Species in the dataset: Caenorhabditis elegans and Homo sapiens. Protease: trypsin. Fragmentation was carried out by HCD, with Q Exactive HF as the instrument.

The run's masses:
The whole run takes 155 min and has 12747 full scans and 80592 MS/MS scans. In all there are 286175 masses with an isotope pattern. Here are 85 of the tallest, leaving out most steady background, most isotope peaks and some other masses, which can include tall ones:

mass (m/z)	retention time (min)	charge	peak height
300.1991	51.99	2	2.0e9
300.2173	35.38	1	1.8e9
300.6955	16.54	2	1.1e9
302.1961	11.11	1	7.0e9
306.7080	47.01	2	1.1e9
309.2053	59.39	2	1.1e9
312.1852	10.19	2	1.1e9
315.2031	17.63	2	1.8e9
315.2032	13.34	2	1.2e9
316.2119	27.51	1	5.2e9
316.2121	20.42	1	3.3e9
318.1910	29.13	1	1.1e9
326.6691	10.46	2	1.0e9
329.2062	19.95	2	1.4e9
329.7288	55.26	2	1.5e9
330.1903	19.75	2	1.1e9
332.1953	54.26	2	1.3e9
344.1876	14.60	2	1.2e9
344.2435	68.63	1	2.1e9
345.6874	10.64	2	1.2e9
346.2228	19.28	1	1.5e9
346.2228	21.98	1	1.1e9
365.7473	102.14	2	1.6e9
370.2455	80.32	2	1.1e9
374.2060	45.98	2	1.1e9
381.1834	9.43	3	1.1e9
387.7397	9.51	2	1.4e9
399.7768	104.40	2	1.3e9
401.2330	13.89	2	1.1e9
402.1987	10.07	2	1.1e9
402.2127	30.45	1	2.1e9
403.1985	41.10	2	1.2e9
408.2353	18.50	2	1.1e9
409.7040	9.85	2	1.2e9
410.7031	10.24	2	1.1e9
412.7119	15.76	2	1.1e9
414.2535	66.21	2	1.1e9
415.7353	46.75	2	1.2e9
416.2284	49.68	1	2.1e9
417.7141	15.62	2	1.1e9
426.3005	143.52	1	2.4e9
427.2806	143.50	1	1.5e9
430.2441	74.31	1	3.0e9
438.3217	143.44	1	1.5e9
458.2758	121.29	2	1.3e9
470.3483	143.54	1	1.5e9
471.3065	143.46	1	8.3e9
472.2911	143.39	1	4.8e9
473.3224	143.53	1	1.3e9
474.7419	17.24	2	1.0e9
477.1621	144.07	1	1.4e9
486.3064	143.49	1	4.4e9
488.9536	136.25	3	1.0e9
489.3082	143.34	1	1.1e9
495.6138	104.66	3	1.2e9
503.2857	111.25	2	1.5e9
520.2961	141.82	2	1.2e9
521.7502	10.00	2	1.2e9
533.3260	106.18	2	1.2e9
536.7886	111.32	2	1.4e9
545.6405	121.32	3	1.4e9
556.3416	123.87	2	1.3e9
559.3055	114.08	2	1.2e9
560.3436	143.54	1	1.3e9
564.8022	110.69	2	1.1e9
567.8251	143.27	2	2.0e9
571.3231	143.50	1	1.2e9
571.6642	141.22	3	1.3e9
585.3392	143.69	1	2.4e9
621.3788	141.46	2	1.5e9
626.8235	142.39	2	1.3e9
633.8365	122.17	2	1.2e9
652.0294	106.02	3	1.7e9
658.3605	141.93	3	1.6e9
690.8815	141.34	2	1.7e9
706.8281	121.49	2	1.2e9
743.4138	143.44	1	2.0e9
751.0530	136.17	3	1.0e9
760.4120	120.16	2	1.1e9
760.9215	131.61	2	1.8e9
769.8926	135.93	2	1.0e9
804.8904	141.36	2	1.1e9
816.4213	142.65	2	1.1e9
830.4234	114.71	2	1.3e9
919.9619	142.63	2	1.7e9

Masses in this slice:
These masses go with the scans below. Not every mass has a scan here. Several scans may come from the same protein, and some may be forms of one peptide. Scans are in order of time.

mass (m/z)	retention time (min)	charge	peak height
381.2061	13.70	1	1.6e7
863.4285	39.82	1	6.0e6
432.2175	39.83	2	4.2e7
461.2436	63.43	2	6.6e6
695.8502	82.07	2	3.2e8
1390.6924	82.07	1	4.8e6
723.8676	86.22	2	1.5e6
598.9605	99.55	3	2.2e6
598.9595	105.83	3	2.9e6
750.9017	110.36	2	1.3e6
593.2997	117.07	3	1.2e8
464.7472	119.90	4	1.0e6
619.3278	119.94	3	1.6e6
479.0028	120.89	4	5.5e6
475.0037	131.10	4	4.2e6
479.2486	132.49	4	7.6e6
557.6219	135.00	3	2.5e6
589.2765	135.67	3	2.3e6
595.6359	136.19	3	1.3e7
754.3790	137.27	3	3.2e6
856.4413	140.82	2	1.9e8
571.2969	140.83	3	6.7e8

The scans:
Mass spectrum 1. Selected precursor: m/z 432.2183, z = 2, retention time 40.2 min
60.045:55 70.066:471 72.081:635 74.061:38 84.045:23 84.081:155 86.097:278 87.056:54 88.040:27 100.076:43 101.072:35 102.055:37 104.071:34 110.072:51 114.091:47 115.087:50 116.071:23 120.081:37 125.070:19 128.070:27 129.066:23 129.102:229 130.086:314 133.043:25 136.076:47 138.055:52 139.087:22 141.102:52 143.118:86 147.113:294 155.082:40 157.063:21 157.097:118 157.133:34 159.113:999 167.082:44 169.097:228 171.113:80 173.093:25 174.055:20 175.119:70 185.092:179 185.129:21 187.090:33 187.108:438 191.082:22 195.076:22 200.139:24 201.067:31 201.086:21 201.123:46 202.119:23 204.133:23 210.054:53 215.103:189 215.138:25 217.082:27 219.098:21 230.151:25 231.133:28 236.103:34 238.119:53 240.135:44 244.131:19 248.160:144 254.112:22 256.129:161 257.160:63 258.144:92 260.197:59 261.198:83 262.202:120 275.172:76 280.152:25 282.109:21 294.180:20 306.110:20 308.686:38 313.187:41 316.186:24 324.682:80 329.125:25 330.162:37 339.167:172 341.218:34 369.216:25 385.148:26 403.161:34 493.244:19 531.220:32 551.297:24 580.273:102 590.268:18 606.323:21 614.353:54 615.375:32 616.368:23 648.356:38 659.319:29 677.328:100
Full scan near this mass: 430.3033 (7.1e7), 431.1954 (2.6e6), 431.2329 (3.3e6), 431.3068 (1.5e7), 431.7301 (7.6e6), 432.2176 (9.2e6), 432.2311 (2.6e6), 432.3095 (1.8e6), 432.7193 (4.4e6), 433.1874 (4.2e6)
Top candidate: SVPSW[+31.9898]QK
How sure: 90%
From: Small ribosomal subunit protein uS15 (rps-13, P51404)
Labelled peaks: 159.11 a2; 72.08 Imm-V; 70.07 Imm-P; 187.11 b2; 130.09 y1-NH3; 147.11 y1; 129.10 y1-H2O; 169.10 b2-H2O; 185.09 internal-PS; 339.17 y5++; 84.08 Imm-K-NH3; 157.10 internal-PS-CO; 580.27 y4; 677.33 y5; 258.14 y2-NH3; 275.17 y2; 257.16 y2-H2O; 60.05 a1; 167.08 internal-PS-H2O; 330.16 y5-H2O++; 101.07 Imm-Q; 403.16 internal-PSW[+31.9898]; 531.22 internal-PSW[+31.9898]Q; 659.32 y5-H2O; 385.15 internal-PSW[+31.9898]-H2O; 84.05 Imm-Q-NH3; 306.11 internal-SW[+31.9898]; 493.24 y3

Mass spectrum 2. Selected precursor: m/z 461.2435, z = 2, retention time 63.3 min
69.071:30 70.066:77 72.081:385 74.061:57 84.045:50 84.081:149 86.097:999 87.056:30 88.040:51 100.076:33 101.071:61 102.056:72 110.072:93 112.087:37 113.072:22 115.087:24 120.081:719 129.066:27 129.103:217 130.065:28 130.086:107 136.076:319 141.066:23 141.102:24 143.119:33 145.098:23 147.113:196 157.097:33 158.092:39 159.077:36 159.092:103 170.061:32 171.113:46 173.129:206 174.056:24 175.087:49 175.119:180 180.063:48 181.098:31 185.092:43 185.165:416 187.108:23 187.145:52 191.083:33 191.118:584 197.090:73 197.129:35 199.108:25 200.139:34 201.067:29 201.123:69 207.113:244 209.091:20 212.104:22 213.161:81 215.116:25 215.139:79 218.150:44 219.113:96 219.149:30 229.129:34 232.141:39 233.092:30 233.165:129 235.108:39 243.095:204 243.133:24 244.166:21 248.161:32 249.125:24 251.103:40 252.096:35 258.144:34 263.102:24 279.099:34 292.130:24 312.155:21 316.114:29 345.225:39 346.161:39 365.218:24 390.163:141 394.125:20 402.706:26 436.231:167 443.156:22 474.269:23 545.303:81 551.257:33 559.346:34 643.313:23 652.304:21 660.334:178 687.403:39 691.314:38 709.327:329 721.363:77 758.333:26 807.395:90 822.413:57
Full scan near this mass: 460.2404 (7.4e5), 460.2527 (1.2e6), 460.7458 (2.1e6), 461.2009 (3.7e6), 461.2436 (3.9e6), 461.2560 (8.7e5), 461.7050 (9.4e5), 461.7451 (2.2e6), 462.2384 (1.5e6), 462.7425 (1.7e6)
Top candidate: IFDAEVAR via the M+1 peak
How sure: 80%
From: DNA topoisomerase (top-3b, H1UBJ9), if the peptide is right
Labelled peaks: 86.10 Imm-L/I; 120.08 Imm-F; 72.08 Imm-V; 175.12 y1; 660.33 y6; 233.17 a2; 807.40 y7; 545.30 y5; 102.06 Imm-E; 88.04 Imm-D; 84.05 Imm-E-H2O; 345.23 y3; 158.09 y1-NH3; 112.09 Imm-R-NH3; 229.13 y2-NH3; 316.11 internal-DAE; 474.27 y4; 643.31 y6-NH3

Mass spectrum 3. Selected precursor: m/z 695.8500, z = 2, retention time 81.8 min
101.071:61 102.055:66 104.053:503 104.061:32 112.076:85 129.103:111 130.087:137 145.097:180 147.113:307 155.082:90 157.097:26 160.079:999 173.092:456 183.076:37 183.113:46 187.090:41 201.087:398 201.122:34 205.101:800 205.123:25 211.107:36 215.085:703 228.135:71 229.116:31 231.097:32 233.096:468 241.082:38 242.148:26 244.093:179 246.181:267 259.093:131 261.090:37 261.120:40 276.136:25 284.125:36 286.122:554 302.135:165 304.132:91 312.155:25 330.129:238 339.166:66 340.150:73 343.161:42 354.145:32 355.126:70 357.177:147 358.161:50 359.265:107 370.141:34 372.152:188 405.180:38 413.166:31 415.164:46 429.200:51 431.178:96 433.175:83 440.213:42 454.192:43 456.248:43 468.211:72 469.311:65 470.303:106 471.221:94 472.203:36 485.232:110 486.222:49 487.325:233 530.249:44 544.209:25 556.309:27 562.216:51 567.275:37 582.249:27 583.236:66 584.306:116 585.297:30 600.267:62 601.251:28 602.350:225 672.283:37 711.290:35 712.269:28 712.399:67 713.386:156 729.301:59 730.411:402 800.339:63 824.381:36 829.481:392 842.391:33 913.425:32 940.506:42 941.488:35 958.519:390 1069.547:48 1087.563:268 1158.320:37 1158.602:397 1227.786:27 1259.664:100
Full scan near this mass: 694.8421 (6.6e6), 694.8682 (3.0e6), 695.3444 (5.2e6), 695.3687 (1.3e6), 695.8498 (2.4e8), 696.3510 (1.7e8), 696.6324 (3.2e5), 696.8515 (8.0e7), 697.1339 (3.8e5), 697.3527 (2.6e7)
Top candidate: MTAEEVQDQIVK
How sure: 99%
From: Small ribosomal subunit protein uS15 (rps-13, P51404)
Labelled peaks: 205.10 a2; 215.09 b2-H2O; 286.12 b3-H2O; 104.05 Imm-M; 233.10 b2; 173.09 internal-TA; 730.41 y6; 201.09 internal-AE; 1158.60 y10; 829.48 y7; 958.52 y8; 147.11 y1; 1087.56 y9; 246.18 y2; 330.13 internal-AEE; 487.33 y4; 602.35 y5; 372.15 internal-QDQ; 145.10 internal-TA-CO; 244.09 internal-QD; 302.14 internal-TAE; 713.39 y6-NH3; 357.18 internal-EVQ; 130.09 y1-NH3; 259.09 internal-EE; 129.10 y1-H2O; 485.23 internal-QDQI; 359.27 y3; 470.30 y4-NH3; 431.18 internal-TAEE; 471.22 internal-VQDQ; 304.13 b3; 155.08 internal-TA-H2O; 433.18 b4; 340.15 internal-EEV-H2O; 228.14 internal-VQ; 712.40 y6-H2O; 102.06 Imm-E; 339.17 internal-EVQ-H2O; 469.31 y4-H2O; 101.07 Imm-Q; 562.22 b5; 429.20 internal-AEEV; 358.16 internal-EEV; 486.22 internal-EEVQ; 1069.55 y9-H2O; 415.16 b4-H2O; 456.25 internal-DQIV; 343.16 internal-VQD; 940.51 y8-H2O; 241.08 internal-EE-H2O; 405.18 a4; 183.08 internal-AE-H2O; 472.20 internal-EVQD; 211.11 internal-EV-H2O; 284.13 internal-TAE-H2O; 941.49 y8-NH3; 201.12 internal-EV-CO; 231.10 internal-EE-CO; 229.12 internal-EV; 242.15 internal-QI; 544.21 b5-H2O; 276.14 a3

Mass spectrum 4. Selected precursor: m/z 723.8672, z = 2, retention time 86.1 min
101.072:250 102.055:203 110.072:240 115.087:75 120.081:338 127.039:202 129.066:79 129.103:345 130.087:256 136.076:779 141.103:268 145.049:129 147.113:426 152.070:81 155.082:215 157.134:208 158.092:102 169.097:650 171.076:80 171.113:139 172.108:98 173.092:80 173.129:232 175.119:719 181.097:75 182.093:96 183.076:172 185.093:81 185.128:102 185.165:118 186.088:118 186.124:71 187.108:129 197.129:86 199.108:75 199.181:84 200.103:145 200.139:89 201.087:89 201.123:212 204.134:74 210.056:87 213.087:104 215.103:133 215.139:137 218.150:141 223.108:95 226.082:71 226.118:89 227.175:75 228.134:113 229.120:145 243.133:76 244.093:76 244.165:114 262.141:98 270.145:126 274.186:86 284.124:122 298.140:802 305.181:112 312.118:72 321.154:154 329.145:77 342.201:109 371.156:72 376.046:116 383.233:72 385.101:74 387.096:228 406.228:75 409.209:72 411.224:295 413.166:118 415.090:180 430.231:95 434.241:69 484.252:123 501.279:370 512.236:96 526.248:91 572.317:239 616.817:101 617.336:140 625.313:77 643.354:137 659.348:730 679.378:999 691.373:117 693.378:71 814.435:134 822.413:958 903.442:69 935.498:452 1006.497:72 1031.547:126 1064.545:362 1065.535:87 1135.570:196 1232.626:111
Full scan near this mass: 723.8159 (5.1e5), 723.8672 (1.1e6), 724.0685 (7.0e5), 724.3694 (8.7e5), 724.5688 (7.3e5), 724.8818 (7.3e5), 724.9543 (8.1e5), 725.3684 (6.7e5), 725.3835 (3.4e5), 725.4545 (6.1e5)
Top candidate: VDPAELYSAPTQR
How sure: 99%
From: DNA topoisomerase (top-3b, H1UBJ9)
Labelled peaks: 822.41 y7; 298.14 internal-PAE; 136.08 Imm-Y; 659.35 y6; 175.12 y1; 935.50 y8; 501.28 y4; 1064.55 y9; 411.22 internal-PAEL; 101.07 Imm-Q; 572.32 y5; 102.06 Imm-E; 1135.57 y10; 215.10 b2; 187.11 a2; 270.15 internal-APT; 484.25 y4-NH3; 284.12 internal-DPA; 413.17 internal-DPAE; 1232.63 y11; 158.09 y1-NH3; 616.82 y11++; 512.24 b5

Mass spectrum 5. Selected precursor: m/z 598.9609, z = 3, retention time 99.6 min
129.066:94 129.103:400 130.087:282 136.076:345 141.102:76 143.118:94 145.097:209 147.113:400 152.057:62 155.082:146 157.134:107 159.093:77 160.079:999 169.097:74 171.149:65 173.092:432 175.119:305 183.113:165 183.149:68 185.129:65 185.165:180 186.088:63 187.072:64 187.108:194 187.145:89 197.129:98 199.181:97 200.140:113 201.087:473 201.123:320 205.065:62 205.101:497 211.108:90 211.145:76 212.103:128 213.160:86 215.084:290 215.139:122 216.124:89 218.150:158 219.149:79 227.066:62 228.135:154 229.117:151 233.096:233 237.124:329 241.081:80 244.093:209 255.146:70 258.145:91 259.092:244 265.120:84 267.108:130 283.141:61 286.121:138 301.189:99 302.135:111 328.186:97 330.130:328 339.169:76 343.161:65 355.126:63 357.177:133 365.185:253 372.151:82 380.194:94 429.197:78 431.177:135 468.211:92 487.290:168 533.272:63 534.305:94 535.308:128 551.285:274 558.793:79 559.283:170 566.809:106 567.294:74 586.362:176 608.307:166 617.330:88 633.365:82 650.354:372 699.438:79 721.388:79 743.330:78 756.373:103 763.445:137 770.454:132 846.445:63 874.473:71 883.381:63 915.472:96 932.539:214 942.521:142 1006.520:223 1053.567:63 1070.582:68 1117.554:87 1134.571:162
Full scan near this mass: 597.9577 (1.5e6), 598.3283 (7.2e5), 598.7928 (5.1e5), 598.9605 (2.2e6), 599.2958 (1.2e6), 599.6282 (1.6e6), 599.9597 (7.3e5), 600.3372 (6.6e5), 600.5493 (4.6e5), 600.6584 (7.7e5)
Relative to scan 3, this peptide measures about 404.18 Da heavier. Shared peaks include that scan's b2 and y1. Moved by the same mass: that scan's y2 to 650.35 (y5 here), y3 to 763.45 (y6 here), y5 to 1006.52 (y8 here), y6 to 1134.57 (y9 here).
Top candidate: MTAEEVQDQIVK[+58.0055]M[+15.9949]AK
How sure: 75%
From: Small ribosomal subunit protein uS15 (rps-13, P51404), if the peptide is right
Labelled peaks: 205.10 a2; 147.11 y1; 129.10 y1-H2O; 650.35 y5; 330.13 internal-AEE; 201.12 y2-NH3; 215.08 b2-H2O; 130.09 y1-NH3; 551.29 y4; 365.19 y3; 233.10 b2; 1006.52 y8; 559.28 y9-NH3++; 487.29 y4-CH4SO; 1134.57 y9; 218.15 y2; 942.52 y8-CH4SO; 286.12 b3-H2O; 763.45 y6; 431.18 internal-TAEE; 357.18 internal-EVQ; 200.14 y2-H2O; 302.14 internal-TAE; 301.19 y3-CH4SO; 617.33 y10++; 1117.55 y9-NH3; 372.15 internal-QDQ; 558.79 y9-H2O++; 699.44 y6-CH4SO; 429.20 internal-AEEV; 339.17 internal-EVQ-H2O; 874.47 y7-NH3; 1070.58 y9-CH4SO; 343.16 internal-VQD; 533.27 y4-H2O

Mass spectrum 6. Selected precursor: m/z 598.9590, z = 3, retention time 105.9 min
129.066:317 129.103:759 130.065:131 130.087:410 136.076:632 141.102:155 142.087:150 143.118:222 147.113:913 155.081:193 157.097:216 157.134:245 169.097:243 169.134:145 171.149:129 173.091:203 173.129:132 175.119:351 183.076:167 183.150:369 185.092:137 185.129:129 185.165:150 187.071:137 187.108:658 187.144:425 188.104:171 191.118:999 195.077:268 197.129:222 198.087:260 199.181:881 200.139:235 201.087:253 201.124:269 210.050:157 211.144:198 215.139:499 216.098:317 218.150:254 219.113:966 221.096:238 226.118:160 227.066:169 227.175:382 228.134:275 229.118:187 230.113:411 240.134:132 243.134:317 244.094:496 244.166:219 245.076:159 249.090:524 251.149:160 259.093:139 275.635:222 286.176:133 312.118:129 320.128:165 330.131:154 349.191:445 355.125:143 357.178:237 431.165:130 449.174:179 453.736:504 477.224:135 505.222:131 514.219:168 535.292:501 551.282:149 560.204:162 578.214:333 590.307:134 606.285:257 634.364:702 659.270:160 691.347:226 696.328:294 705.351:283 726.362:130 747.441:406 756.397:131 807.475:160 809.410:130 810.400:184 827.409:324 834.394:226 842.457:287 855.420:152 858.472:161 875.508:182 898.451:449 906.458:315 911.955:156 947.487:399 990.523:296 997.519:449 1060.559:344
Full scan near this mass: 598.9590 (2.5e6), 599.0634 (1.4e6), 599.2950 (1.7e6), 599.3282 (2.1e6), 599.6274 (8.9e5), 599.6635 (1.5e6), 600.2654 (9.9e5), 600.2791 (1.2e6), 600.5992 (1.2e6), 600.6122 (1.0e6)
Top candidate: M[+15.9949]TAEEVQDQIVK[+58.0055]MAK
How sure: 75%
From: Small ribosomal subunit protein uS15 (rps-13, P51404), if the peptide is right
Labelled peaks: 147.11 y1; 129.10 y1-H2O; 634.36 y5; 249.09 b2; 535.29 y4; 349.19 y3; 130.09 y1-NH3; 747.44 y6; 578.21 b5; 990.52 y8; 201.12 y2-NH3; 218.15 y2; 221.10 a2; 357.18 internal-EVQ; 200.14 y2-H2O; 875.51 y7; 449.17 b4; 514.22 b5-CH4SO; 320.13 b3; 560.20 b5-H2O; 858.47 y7-NH3; 659.27 b6-H2O; 330.13 internal-AEE; 551.28 y9-NH3++; 185.09 b2-CH4SO; 431.17 b4-H2O; 312.12 internal-AEE-H2O

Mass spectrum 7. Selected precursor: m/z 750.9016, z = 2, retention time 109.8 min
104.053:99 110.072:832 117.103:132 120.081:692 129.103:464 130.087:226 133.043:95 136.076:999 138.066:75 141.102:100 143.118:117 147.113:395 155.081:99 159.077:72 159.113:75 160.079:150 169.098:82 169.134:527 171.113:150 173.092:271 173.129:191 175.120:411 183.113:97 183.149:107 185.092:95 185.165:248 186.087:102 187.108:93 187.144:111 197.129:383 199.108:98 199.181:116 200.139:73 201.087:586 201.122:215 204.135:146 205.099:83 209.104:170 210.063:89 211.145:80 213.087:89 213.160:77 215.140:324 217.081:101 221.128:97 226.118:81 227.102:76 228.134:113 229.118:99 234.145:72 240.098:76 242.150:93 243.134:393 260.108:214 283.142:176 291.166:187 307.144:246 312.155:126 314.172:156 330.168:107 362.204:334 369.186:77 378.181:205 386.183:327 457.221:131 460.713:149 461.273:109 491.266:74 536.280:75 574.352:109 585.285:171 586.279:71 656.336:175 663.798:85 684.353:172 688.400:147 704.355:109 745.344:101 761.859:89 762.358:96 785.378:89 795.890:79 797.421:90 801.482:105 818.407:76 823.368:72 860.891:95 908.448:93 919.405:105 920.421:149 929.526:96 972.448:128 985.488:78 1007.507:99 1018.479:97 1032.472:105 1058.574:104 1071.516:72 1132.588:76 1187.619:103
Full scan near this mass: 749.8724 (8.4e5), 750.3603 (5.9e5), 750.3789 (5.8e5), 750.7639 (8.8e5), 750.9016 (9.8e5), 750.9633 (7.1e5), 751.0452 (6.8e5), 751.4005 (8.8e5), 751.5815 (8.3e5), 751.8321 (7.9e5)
Top candidate: AELEEQLNLVASGK
How sure: 99%
From: DNA topoisomerase (top-3b, H1UBJ9)
Labelled peaks: 201.09 b2; 129.10 y1-H2O; 147.11 y1; 362.20 y4; 173.09 a2; 130.09 y1-NH3; 291.17 y3; 314.17 b3; 688.40 y7; 204.14 y2; 574.35 y6; 461.27 y5; 801.48 y8; 1058.57 y10; 1187.62 y11; 187.11 y2-NH3

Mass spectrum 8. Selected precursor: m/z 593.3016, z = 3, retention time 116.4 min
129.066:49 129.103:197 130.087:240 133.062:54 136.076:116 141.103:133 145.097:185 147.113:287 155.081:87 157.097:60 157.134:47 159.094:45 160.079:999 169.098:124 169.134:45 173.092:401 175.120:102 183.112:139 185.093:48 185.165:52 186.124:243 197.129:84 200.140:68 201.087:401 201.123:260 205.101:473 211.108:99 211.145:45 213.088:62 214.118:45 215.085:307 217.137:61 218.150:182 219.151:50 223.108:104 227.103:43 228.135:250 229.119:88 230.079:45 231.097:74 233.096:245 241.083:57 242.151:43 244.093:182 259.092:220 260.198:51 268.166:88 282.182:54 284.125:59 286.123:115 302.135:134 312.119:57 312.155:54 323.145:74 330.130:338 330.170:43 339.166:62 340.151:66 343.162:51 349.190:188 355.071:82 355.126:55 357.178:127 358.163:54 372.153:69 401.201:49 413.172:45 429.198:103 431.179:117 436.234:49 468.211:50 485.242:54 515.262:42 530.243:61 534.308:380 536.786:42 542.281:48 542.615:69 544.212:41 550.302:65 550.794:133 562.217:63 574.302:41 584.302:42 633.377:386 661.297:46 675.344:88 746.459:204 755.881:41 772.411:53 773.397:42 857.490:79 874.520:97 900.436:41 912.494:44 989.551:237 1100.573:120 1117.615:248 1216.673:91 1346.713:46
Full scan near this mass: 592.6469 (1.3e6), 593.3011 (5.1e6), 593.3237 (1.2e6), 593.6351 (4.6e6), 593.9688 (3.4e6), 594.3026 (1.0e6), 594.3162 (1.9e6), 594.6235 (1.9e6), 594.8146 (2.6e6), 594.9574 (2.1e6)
Compared with scan 3, the neutral mass is about 387.20 Da heavier. The peaks in common include scan 3's b2, b5 and y1. Moved by the same mass: that scan's y2 to 633.38 (y5 here), y3 to 746.46 (y6 here), y4 to 874.52 (y7 here), y5 to 989.55 (y8 here), y6 to 1117.62 (y9 here).
Top candidate: MTAEEVQDQIVK[+57.0215]MAK
How sure: 90%
From: Small ribosomal subunit protein uS15 (rps-13, P51404)
Labelled peaks: 205.10 a2; 633.38 y5; 534.31 y4; 330.13 internal-AEE; 215.09 b2-H2O; 147.11 y1; 201.12 y2-NH3; 1117.62 y9; 233.10 b2; 130.09 y1-NH3; 989.55 y8; 746.46 y6; 129.10 y1-H2O; 349.19 y3; 218.15 y2; 302.14 internal-TAE; 550.79 y9-NH3++; 357.18 internal-EVQ; 1100.57 y9-NH3; 431.18 internal-TAEE; 286.12 b3-H2O; 429.20 internal-AEEV; 874.52 y7; 1216.67 y10; 857.49 y7-NH3; 372.15 internal-QDQ; 200.14 y2-H2O; 340.15 internal-EEV-H2O; 550.30 y9-H2O++; 562.22 b5; 339.17 internal-EVQ-H2O; 284.13 internal-TAE-H2O; 312.12 internal-AEE-H2O; 358.16 internal-EEV; 343.16 internal-VQD; 219.15 y2 13C; 773.40 y13++; 544.21 b5-H2O

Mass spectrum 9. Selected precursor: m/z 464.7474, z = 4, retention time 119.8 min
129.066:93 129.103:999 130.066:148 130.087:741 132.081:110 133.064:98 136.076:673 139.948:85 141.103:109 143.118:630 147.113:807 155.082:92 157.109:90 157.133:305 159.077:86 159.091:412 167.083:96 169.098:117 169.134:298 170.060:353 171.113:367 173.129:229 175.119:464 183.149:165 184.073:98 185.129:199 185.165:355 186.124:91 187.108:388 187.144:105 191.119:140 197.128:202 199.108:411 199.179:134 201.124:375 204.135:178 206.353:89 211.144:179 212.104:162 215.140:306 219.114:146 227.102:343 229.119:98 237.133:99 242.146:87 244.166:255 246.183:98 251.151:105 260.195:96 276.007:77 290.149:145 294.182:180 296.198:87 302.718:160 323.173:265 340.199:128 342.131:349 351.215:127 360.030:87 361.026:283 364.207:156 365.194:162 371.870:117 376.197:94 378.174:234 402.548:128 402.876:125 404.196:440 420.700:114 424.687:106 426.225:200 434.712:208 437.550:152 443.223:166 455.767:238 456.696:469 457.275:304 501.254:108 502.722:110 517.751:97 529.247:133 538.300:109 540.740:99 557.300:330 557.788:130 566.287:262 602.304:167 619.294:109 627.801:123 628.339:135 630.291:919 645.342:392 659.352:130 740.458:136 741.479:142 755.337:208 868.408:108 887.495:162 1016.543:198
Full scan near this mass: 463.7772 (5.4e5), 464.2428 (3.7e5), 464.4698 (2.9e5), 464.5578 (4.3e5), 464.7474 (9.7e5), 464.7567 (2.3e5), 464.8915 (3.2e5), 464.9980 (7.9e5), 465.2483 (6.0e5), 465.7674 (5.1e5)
Top candidate: KGM[+15.9949]APELPEDLYHLVK
How sure: 99%
From: Small ribosomal subunit protein uS15 (rps-13, P51404)
Labelled peaks: 129.10 y1-H2O; 630.29 b6; 147.11 y1; 130.09 y1-NH3; 136.08 Imm-Y; 404.20 b4; 342.13 internal-PED; 557.30 y9++; 566.29 internal-PELPE; 755.34 internal-PEDLYH; 1016.54 y8; 887.50 y7; 340.20 b4-CH4SO; 371.87 y9+++; 169.10 b2-NH3; 501.25 b5; 246.18 y2; 167.08 b3++; 186.12 b2

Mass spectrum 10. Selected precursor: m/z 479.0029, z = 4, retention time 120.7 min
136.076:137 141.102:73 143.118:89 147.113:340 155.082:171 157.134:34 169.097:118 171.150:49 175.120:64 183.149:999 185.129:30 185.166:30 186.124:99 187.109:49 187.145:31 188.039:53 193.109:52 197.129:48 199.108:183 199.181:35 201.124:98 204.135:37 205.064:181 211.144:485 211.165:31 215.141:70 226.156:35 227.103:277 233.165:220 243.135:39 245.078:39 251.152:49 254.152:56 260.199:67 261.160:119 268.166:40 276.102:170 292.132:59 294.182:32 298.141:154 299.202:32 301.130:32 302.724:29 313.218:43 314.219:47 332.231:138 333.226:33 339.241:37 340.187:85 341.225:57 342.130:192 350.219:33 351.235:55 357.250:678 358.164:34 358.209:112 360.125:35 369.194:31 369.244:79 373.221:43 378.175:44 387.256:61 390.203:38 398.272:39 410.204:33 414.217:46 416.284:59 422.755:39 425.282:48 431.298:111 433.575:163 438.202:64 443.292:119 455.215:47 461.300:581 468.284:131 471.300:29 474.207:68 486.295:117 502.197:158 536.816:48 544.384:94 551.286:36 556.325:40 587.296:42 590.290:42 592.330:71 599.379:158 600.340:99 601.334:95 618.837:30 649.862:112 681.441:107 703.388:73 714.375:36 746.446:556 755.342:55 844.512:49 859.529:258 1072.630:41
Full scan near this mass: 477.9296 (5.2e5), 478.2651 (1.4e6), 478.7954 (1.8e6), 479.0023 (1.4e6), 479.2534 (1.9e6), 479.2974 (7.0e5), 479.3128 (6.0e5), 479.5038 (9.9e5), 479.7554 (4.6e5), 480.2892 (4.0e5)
Top candidate: GM[+15.9949]APELPEDLYHLVK[+57.0215]K
How sure: 55%
Lower-ranked matches: GM[+15.9949]APELPEDLYHLVKK[+57.0215] 20%
These differ only in where the modification sits.
From: Small ribosomal subunit protein uS15 (rps-13, P51404), if the peptide is right
Labelled peaks under the best match: 147.11 y1; 342.13 internal-PED; 205.06 b2; 276.10 b3; 433.58 y10+++; 502.20 b5; 298.14 internal-APE; 332.23 y2; 136.08 Imm-Y; 649.86 y10++; 358.21 y8+++; 431.30 y3; 681.44 y5; 601.33 y9++; 544.38 y4; 340.19 internal-PEL; 592.33 y9-H2O++; 438.20 b5-CH4SO; 341.23 y5++; 755.34 internal-PEDLYH; 844.51 y6; 536.82 y8++; 455.22 internal-LPED; 314.22 y2-H2O; 414.22 internal-LYH; 422.76 y6++; 551.29 b6-CH4SO; 358.16 internal-EDL; 350.22 internal-HLV

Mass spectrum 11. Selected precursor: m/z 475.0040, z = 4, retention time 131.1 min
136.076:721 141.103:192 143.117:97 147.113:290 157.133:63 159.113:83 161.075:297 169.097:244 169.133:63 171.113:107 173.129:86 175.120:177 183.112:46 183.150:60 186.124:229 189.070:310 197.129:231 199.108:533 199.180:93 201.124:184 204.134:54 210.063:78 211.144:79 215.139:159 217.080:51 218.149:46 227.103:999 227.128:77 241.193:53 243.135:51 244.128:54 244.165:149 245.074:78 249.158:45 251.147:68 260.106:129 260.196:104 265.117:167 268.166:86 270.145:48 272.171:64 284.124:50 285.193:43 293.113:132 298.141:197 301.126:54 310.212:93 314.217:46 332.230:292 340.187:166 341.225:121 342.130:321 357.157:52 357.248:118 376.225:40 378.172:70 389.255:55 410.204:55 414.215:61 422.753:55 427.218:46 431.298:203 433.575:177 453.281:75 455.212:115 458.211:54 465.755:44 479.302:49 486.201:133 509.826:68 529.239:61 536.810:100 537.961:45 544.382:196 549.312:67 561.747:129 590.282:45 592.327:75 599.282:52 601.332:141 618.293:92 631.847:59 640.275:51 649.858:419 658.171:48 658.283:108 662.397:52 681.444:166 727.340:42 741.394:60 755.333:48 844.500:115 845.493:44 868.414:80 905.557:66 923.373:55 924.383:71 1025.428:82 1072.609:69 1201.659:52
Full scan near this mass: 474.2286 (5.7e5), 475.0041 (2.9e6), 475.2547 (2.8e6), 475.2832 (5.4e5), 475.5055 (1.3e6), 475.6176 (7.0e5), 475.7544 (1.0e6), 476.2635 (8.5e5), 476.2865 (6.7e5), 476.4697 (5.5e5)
Top candidate: GMAPELPEDLYHLVK[+57.0215]K
How sure: 65%
Lower-ranked matches: GMAPELPEDLYHLVKK[+57.0215] 10%
These differ only in where the modification sits.
From: Small ribosomal subunit protein uS15 (rps-13, P51404), if the peptide is right
Labelled peaks under the best match: 136.08 Imm-Y; 649.86 y10++; 342.13 internal-PED; 189.07 b2; 161.08 a2; 332.23 y2; 147.11 y1; 431.30 y3; 298.14 internal-APE; 544.38 y4; 433.58 y10+++; 681.44 y5; 340.19 internal-PEL; 601.33 y9++; 486.20 b5; 260.11 b3; 341.23 y5++; 844.50 y6; 455.21 internal-LPED; 536.81 y8++; 592.33 y9-H2O++; 1072.61 y8; 529.24 internal-DLYH; 414.22 internal-LYH; 422.75 y6++; 599.28 b6; 1201.66 y9; 357.16 b4; 479.30 y7++; 755.33 internal-PEDLYH; 314.22 y2-H2O

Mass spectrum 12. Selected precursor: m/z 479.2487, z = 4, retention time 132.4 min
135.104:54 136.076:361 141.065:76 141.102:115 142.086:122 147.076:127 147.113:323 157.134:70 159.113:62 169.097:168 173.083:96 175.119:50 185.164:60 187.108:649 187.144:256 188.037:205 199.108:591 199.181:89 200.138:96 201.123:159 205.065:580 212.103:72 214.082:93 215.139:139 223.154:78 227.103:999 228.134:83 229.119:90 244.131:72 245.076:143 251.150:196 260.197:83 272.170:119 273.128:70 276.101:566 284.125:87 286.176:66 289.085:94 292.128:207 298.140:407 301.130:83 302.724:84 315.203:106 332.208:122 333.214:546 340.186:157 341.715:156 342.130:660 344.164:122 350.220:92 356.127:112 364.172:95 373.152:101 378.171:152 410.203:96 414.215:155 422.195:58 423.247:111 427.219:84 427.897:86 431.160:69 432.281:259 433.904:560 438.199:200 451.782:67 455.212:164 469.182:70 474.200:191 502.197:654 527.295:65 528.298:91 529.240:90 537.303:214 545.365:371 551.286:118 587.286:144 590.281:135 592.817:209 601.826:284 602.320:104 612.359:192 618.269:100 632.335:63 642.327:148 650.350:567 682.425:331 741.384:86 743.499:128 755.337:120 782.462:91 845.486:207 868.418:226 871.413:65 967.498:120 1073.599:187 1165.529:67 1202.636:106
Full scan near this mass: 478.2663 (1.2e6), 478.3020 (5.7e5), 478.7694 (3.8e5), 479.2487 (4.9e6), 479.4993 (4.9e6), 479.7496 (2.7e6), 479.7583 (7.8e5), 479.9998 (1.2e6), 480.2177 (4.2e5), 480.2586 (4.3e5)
Top candidate: GM[+15.9949]APELPEDLYHLVK[+58.0055]K
How sure: 70%
From: Small ribosomal subunit protein uS15 (rps-13, P51404), if the peptide is right
Labelled peaks: 342.13 internal-PED; 502.20 b5; 205.07 b2; 650.35 y10++; 276.10 b3; 433.90 y10+++; 333.21 y2; 298.14 internal-APE; 545.37 y4; 136.08 Imm-Y; 682.43 y5; 147.11 y1; 601.83 y9++; 432.28 y3; 537.30 y8++; 592.82 y9-H2O++; 845.49 y6; 438.20 b5-CH4SO; 474.20 a5; 1073.60 y8; 455.21 internal-LPED; 340.19 internal-PEL; 341.72 y5++; 414.22 internal-LYH; 755.34 internal-PEDLYH; 551.29 b6-CH4SO; 423.25 y6++; 1202.64 y9; 315.20 y2-H2O; 373.15 b4; 350.22 internal-HLV; 528.30 y8-H2O++; 529.24 internal-DLYH; 141.07 b2-CH4SO; 212.10 b3-CH4SO; 527.30 internal-LYHL

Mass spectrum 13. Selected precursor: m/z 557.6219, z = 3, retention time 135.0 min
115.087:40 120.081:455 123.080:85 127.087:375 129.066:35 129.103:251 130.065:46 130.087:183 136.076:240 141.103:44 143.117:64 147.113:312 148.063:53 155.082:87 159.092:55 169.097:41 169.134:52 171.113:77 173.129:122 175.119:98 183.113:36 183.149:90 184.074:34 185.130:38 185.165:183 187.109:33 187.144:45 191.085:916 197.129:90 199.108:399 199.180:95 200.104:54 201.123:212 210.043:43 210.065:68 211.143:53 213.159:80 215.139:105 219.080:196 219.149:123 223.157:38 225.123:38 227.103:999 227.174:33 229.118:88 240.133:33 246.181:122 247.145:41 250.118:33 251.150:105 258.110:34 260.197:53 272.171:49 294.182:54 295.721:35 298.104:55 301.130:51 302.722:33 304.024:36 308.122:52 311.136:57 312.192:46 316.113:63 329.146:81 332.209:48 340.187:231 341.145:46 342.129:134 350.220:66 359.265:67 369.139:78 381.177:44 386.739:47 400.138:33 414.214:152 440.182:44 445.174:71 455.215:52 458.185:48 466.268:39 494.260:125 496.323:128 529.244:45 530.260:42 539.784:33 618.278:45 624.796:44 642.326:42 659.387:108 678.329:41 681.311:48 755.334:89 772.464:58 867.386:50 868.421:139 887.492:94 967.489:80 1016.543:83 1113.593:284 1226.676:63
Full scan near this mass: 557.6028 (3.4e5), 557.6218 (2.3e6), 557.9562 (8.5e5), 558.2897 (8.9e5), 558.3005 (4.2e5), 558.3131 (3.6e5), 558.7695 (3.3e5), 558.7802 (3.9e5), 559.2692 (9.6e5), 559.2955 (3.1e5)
Against scan 9, this peptide measures about 185.12 Da lighter. Shared peaks include scan 9's y1, y2, y7 and y8. Moved by the same mass: that scan's b4 to 219.08 (b2 here), b6 to 445.17 (b4 here).
Top candidate: M[+15.9949]APELPEDLYHLVK
How sure: 98%
From: Small ribosomal subunit protein uS15 (rps-13, P51404)
Labelled peaks: 191.09 a2; 147.11 y1; 1113.59 y9; 129.10 y1-H2O; 136.08 Imm-Y; 340.19 internal-PEL; 219.08 b2; 130.09 y1-NH3; 414.21 internal-LYH; 342.13 internal-PED; 496.32 y4; 494.26 b5-CH4SO; 246.18 y2; 659.39 y5; 887.49 y7; 755.33 internal-PEDLYH; 155.08 b2-CH4SO; 1016.54 y8; 445.17 b4; 359.27 y3; 350.22 internal-HLV; 1226.68 y10; 772.46 y6; 455.22 internal-LPED; 681.31 internal-PELPED; 386.74 y6++; 618.28 internal-PEDLY; 529.24 internal-DLYH; 381.18 b4-CH4SO

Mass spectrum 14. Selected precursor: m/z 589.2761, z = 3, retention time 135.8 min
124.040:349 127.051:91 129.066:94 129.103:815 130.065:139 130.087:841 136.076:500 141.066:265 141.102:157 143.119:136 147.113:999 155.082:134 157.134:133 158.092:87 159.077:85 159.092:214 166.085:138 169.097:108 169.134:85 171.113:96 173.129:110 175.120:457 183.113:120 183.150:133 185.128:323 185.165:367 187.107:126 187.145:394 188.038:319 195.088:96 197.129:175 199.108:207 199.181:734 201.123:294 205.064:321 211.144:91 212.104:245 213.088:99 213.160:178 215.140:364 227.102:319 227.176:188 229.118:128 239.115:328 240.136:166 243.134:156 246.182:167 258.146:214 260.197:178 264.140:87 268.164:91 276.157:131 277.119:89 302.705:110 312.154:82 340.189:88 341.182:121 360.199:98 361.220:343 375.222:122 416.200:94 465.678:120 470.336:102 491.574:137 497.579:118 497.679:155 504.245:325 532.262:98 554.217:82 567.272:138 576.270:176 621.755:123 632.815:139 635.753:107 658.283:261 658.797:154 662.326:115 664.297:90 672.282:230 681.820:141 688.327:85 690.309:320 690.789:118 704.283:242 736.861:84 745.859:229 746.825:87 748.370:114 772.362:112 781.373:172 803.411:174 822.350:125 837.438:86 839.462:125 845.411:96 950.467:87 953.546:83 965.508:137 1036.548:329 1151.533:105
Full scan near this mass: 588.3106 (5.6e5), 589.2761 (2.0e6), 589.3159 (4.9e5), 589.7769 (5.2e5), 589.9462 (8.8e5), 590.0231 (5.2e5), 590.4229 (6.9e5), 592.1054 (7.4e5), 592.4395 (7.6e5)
Top candidate: GM[+15.9949]APELPEDLYHLVK, carrying a calcium ion in place of two protons (+37.947 Da) at an undetermined site
How sure: 90%
From: Small ribosomal subunit protein uS15 (rps-13, P51404)
Labelled peaks: 147.11 y1; 130.09 y1-NH3; 129.10 y1-H2O; 136.08 Imm-Y; 205.06 b2; 141.07 b2-CH4SO; 212.10 b3-CH4SO; 704.28 b12++; 745.86 y12++; 576.27 y9++; 781.37 y13++; 246.18 y2; 632.82 y10++; 567.27 y9-H2O++; 497.58 y12+++; 772.36 y13-H2O++; 1151.53 y9; 688.33 y11-H2O++; 736.86 y12-H2O++

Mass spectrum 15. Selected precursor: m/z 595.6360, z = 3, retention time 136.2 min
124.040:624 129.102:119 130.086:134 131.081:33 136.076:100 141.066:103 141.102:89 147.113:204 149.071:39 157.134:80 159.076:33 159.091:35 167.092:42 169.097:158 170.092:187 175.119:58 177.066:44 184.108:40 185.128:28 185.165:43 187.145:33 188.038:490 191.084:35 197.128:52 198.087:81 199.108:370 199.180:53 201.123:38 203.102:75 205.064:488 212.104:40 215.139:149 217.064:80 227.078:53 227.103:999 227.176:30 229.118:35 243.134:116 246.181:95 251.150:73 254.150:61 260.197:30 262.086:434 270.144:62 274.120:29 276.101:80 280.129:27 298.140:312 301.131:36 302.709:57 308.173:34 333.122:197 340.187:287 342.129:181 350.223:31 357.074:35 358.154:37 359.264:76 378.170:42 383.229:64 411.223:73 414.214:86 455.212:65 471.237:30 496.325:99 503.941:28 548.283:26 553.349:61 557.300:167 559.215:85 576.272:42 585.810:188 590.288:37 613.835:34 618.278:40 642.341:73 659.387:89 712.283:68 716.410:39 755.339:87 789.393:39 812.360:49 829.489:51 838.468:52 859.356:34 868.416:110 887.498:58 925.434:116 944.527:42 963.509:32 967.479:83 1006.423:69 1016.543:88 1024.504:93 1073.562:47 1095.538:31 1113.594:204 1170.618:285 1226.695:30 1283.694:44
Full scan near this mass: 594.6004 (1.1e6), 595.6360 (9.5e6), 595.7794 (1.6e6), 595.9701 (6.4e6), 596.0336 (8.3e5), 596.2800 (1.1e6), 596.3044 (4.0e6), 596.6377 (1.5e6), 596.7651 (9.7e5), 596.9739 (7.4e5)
Top candidate: GM[+15.9949]APELPEDLYH[+57.0215]LVK
How sure: 50%
Lower-ranked matches: GM[+15.9949]APE[+57.0215]LPEDLYHLVK 5%
These differ only in where the modification sits.
From: Small ribosomal subunit protein uS15 (rps-13, P51404), if the peptide is right
Labelled peaks under the best match: 205.06 b2; 1170.62 y9; 147.11 y1; 585.81 y9++; 130.09 y1-NH3; 129.10 y1-H2O; 141.07 b2-CH4SO; 136.08 Imm-Y; 246.18 y2; 276.10 b3; 359.26 y3; 553.35 y4; 829.49 y6; 1073.56 y8; 1283.69 y10; 177.07 a2; 944.53 y7; 212.10 b3-CH4SO; 716.41 y5

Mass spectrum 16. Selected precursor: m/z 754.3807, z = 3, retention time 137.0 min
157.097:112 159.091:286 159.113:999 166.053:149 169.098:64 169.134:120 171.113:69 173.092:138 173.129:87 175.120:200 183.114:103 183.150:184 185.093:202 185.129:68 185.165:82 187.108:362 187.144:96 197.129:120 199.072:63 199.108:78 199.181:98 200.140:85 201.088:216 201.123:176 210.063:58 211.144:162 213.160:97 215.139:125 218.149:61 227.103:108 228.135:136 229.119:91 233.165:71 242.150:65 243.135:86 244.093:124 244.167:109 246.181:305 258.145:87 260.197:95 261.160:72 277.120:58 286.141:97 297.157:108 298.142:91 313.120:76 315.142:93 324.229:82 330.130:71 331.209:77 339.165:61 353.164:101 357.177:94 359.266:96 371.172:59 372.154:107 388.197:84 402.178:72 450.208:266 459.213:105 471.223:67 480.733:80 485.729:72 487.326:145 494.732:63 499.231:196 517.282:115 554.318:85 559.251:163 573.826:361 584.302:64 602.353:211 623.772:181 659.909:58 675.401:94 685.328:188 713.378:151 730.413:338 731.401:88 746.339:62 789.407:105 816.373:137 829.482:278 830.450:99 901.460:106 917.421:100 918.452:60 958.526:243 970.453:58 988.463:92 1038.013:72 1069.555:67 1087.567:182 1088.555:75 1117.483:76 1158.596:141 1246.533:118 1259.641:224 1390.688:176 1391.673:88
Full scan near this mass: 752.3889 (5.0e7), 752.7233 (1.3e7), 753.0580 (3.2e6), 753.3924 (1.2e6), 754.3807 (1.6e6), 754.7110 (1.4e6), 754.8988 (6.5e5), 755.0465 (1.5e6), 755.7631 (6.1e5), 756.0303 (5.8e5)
Compared with scan 3, the neutral mass is about 870.43 Da heavier. The peaks in common include scan 3's y3, y4, y5, y6, y7, y8, y9 and y10.
Top candidate: SVPSWQK[+58.0055]MTAEEVQDQIVK
How sure: 70%
From: Small ribosomal subunit protein uS15 (rps-13, P51404), if the peptide is right
Labelled peaks: 159.11 a2; 187.11 b2; 730.41 y6; 246.18 y2; 159.09 Imm-W; 829.48 y7; 958.53 y8; 1259.64 y11; 602.35 y5; 499.23 internal-PSWQ; 685.33 b6; 1087.57 y9; 1390.69 y12; 713.38 y6-NH3; 487.33 y4; 1158.60 y10; 816.37 internal-PSWQK[+58.0055]M; 244.17 y4++; 372.15 internal-QDQ; 353.16 internal-PSW-H2O; 359.27 y3; 357.18 internal-EVQ; 402.18 internal-SWQ; 1038.01 y17++; 330.13 internal-AEE; 471.22 internal-VQDQ; 1069.56 y9-H2O; 169.10 b2-H2O; 339.17 internal-EVQ-H2O; 371.17 internal-PSW

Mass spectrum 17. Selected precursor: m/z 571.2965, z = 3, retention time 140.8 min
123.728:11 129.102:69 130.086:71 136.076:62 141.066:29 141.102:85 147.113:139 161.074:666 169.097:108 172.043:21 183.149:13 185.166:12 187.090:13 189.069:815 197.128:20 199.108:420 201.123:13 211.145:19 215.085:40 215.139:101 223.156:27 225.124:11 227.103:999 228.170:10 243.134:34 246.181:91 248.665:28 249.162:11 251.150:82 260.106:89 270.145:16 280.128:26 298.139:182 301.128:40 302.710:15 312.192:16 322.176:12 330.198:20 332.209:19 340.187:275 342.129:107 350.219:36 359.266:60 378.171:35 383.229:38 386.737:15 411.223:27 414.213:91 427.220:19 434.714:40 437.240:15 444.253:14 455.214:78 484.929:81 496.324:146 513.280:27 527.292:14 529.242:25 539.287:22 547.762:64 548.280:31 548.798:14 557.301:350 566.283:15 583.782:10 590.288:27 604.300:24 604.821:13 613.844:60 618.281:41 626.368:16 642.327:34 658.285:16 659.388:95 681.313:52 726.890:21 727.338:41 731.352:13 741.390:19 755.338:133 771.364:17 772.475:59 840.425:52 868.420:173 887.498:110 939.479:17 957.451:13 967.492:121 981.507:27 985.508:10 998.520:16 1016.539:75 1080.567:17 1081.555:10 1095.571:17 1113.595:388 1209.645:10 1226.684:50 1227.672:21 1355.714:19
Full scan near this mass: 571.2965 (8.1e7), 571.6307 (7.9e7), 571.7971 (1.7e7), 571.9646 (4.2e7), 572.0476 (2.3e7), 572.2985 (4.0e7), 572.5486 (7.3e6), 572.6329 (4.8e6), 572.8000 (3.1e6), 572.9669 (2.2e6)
Relative to scan 13, this peptide measures about 41.02 Da heavier. Recurring here: that scan's y4, y5, y6, y6++, y7, y8, y9 and y10. Shifted by that mass: that scan's b2 to 260.11 (b3 here).
Top candidate: GMAPELPEDLYHLVK
How sure: 99%
From: Small ribosomal subunit protein uS15 (rps-13, P51404)
Labelled peaks: 227.10 internal-PE; 189.07 b2; 161.07 a2; 199.11 internal-PE-CO; 1113.60 y9; 557.30 y9++; 340.19 internal-PEL; 298.14 internal-APE; 496.32 y4; 147.11 y1; 755.34 internal-PEDLYH; 887.50 y7; 169.10 internal-AP; 342.13 internal-PED; 215.14 internal-EL-CO; 659.39 y5; 246.18 y2; 414.21 internal-LYH; 260.11 b3; 141.10 internal-AP-CO; 251.15 internal-HL; 484.93 y12+++; 455.21 internal-LPED; 1016.54 y8; 130.09 y1-NH3; 129.10 y1-H2O; 136.08 Imm-Y; 359.27 y3; 613.84 y10++; 772.48 y6; 681.31 internal-PELPED; 1226.68 y10; 618.28 internal-PEDLY; 301.13 internal-YH; 350.22 internal-HLV; 243.13 internal-EL; 248.67 y4++; 513.28 internal-YHLV; 411.22 internal-APEL; 223.16 internal-HL-CO; 280.13 internal-APE-H2O; 529.24 internal-DLYH; 726.89 y12++; 330.20 y5++; 1355.71 y11; 211.15 internal-LP; 437.24 internal-PELP; 386.74 y6++; 566.28 internal-PELPE; 444.25 y7++; 183.15 internal-LP-CO; 322.18 internal-PEL-H2O; 225.12 internal-EL-H2O; 1209.65 y10-NH3; 228.17 y2-H2O

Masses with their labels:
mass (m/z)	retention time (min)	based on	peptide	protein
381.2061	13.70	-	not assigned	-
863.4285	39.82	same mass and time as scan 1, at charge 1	SVPSW[+31.9898]QK	rps-13
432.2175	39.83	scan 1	SVPSW[+31.9898]QK	rps-13
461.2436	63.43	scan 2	IFDAEVAR via the M+1 peak (uncertain)	top-3b, if the peptide is right
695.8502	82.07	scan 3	MTAEEVQDQIVK	rps-13
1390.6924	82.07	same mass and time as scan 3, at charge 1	MTAEEVQDQIVK	rps-13
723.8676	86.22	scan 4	VDPAELYSAPTQR	top-3b
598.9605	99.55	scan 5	MTAEEVQDQIVK[+58.0055]M[+15.9949]AK (uncertain)	rps-13, if the peptide is right
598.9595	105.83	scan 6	M[+15.9949]TAEEVQDQIVK[+58.0055]MAK (uncertain)	rps-13, if the peptide is right
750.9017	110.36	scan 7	AELEEQLNLVASGK	top-3b
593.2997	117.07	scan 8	MTAEEVQDQIVK[+57.0215]MAK	rps-13
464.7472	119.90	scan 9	KGM[+15.9949]APELPEDLYHLVK	rps-13
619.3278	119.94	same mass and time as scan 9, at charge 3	KGM[+15.9949]APELPEDLYHLVK	rps-13
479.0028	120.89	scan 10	GM[+15.9949]APELPEDLYHLVK[+57.0215]K (uncertain)	rps-13, if the peptide is right
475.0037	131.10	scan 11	GMAPELPEDLYHLVK[+57.0215]K (uncertain)	rps-13, if the peptide is right
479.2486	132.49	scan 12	GM[+15.9949]APELPEDLYHLVK[+58.0055]K (uncertain)	rps-13, if the peptide is right
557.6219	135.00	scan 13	M[+15.9949]APELPEDLYHLVK	rps-13
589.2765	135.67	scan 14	GM[+15.9949]APELPEDLYHLVK with a calcium ion in place of two protons (+37.947 Da); the site is not settled	rps-13
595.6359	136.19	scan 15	GM[+15.9949]APELPEDLYH[+57.0215]LVK (only a guess)	rps-13, if the peptide is right
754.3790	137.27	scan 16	SVPSWQK[+58.0055]MTAEEVQDQIVK (uncertain)	rps-13, if the peptide is right
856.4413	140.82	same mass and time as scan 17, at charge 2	GMAPELPEDLYHLVK	rps-13
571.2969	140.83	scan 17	GMAPELPEDLYHLVK	rps-13

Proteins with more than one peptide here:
- Scans 1, 3, 8, 9, 13, 14 and 17: 6 peptides of Small ribosomal subunit protein uS15 (rps-13, P51404). These scans cover residues 21-42 and 78-93 of its 151 residues. Scans 5, 6, 10, 11, 12, 15 and 16 may belong here too.
- Scans 4 and 7: 2 peptides of DNA topoisomerase (top-3b, H1UBJ9). These scans cover residues 77-89 and 565-578 of its 869 residues. Scan 2 may belong here too.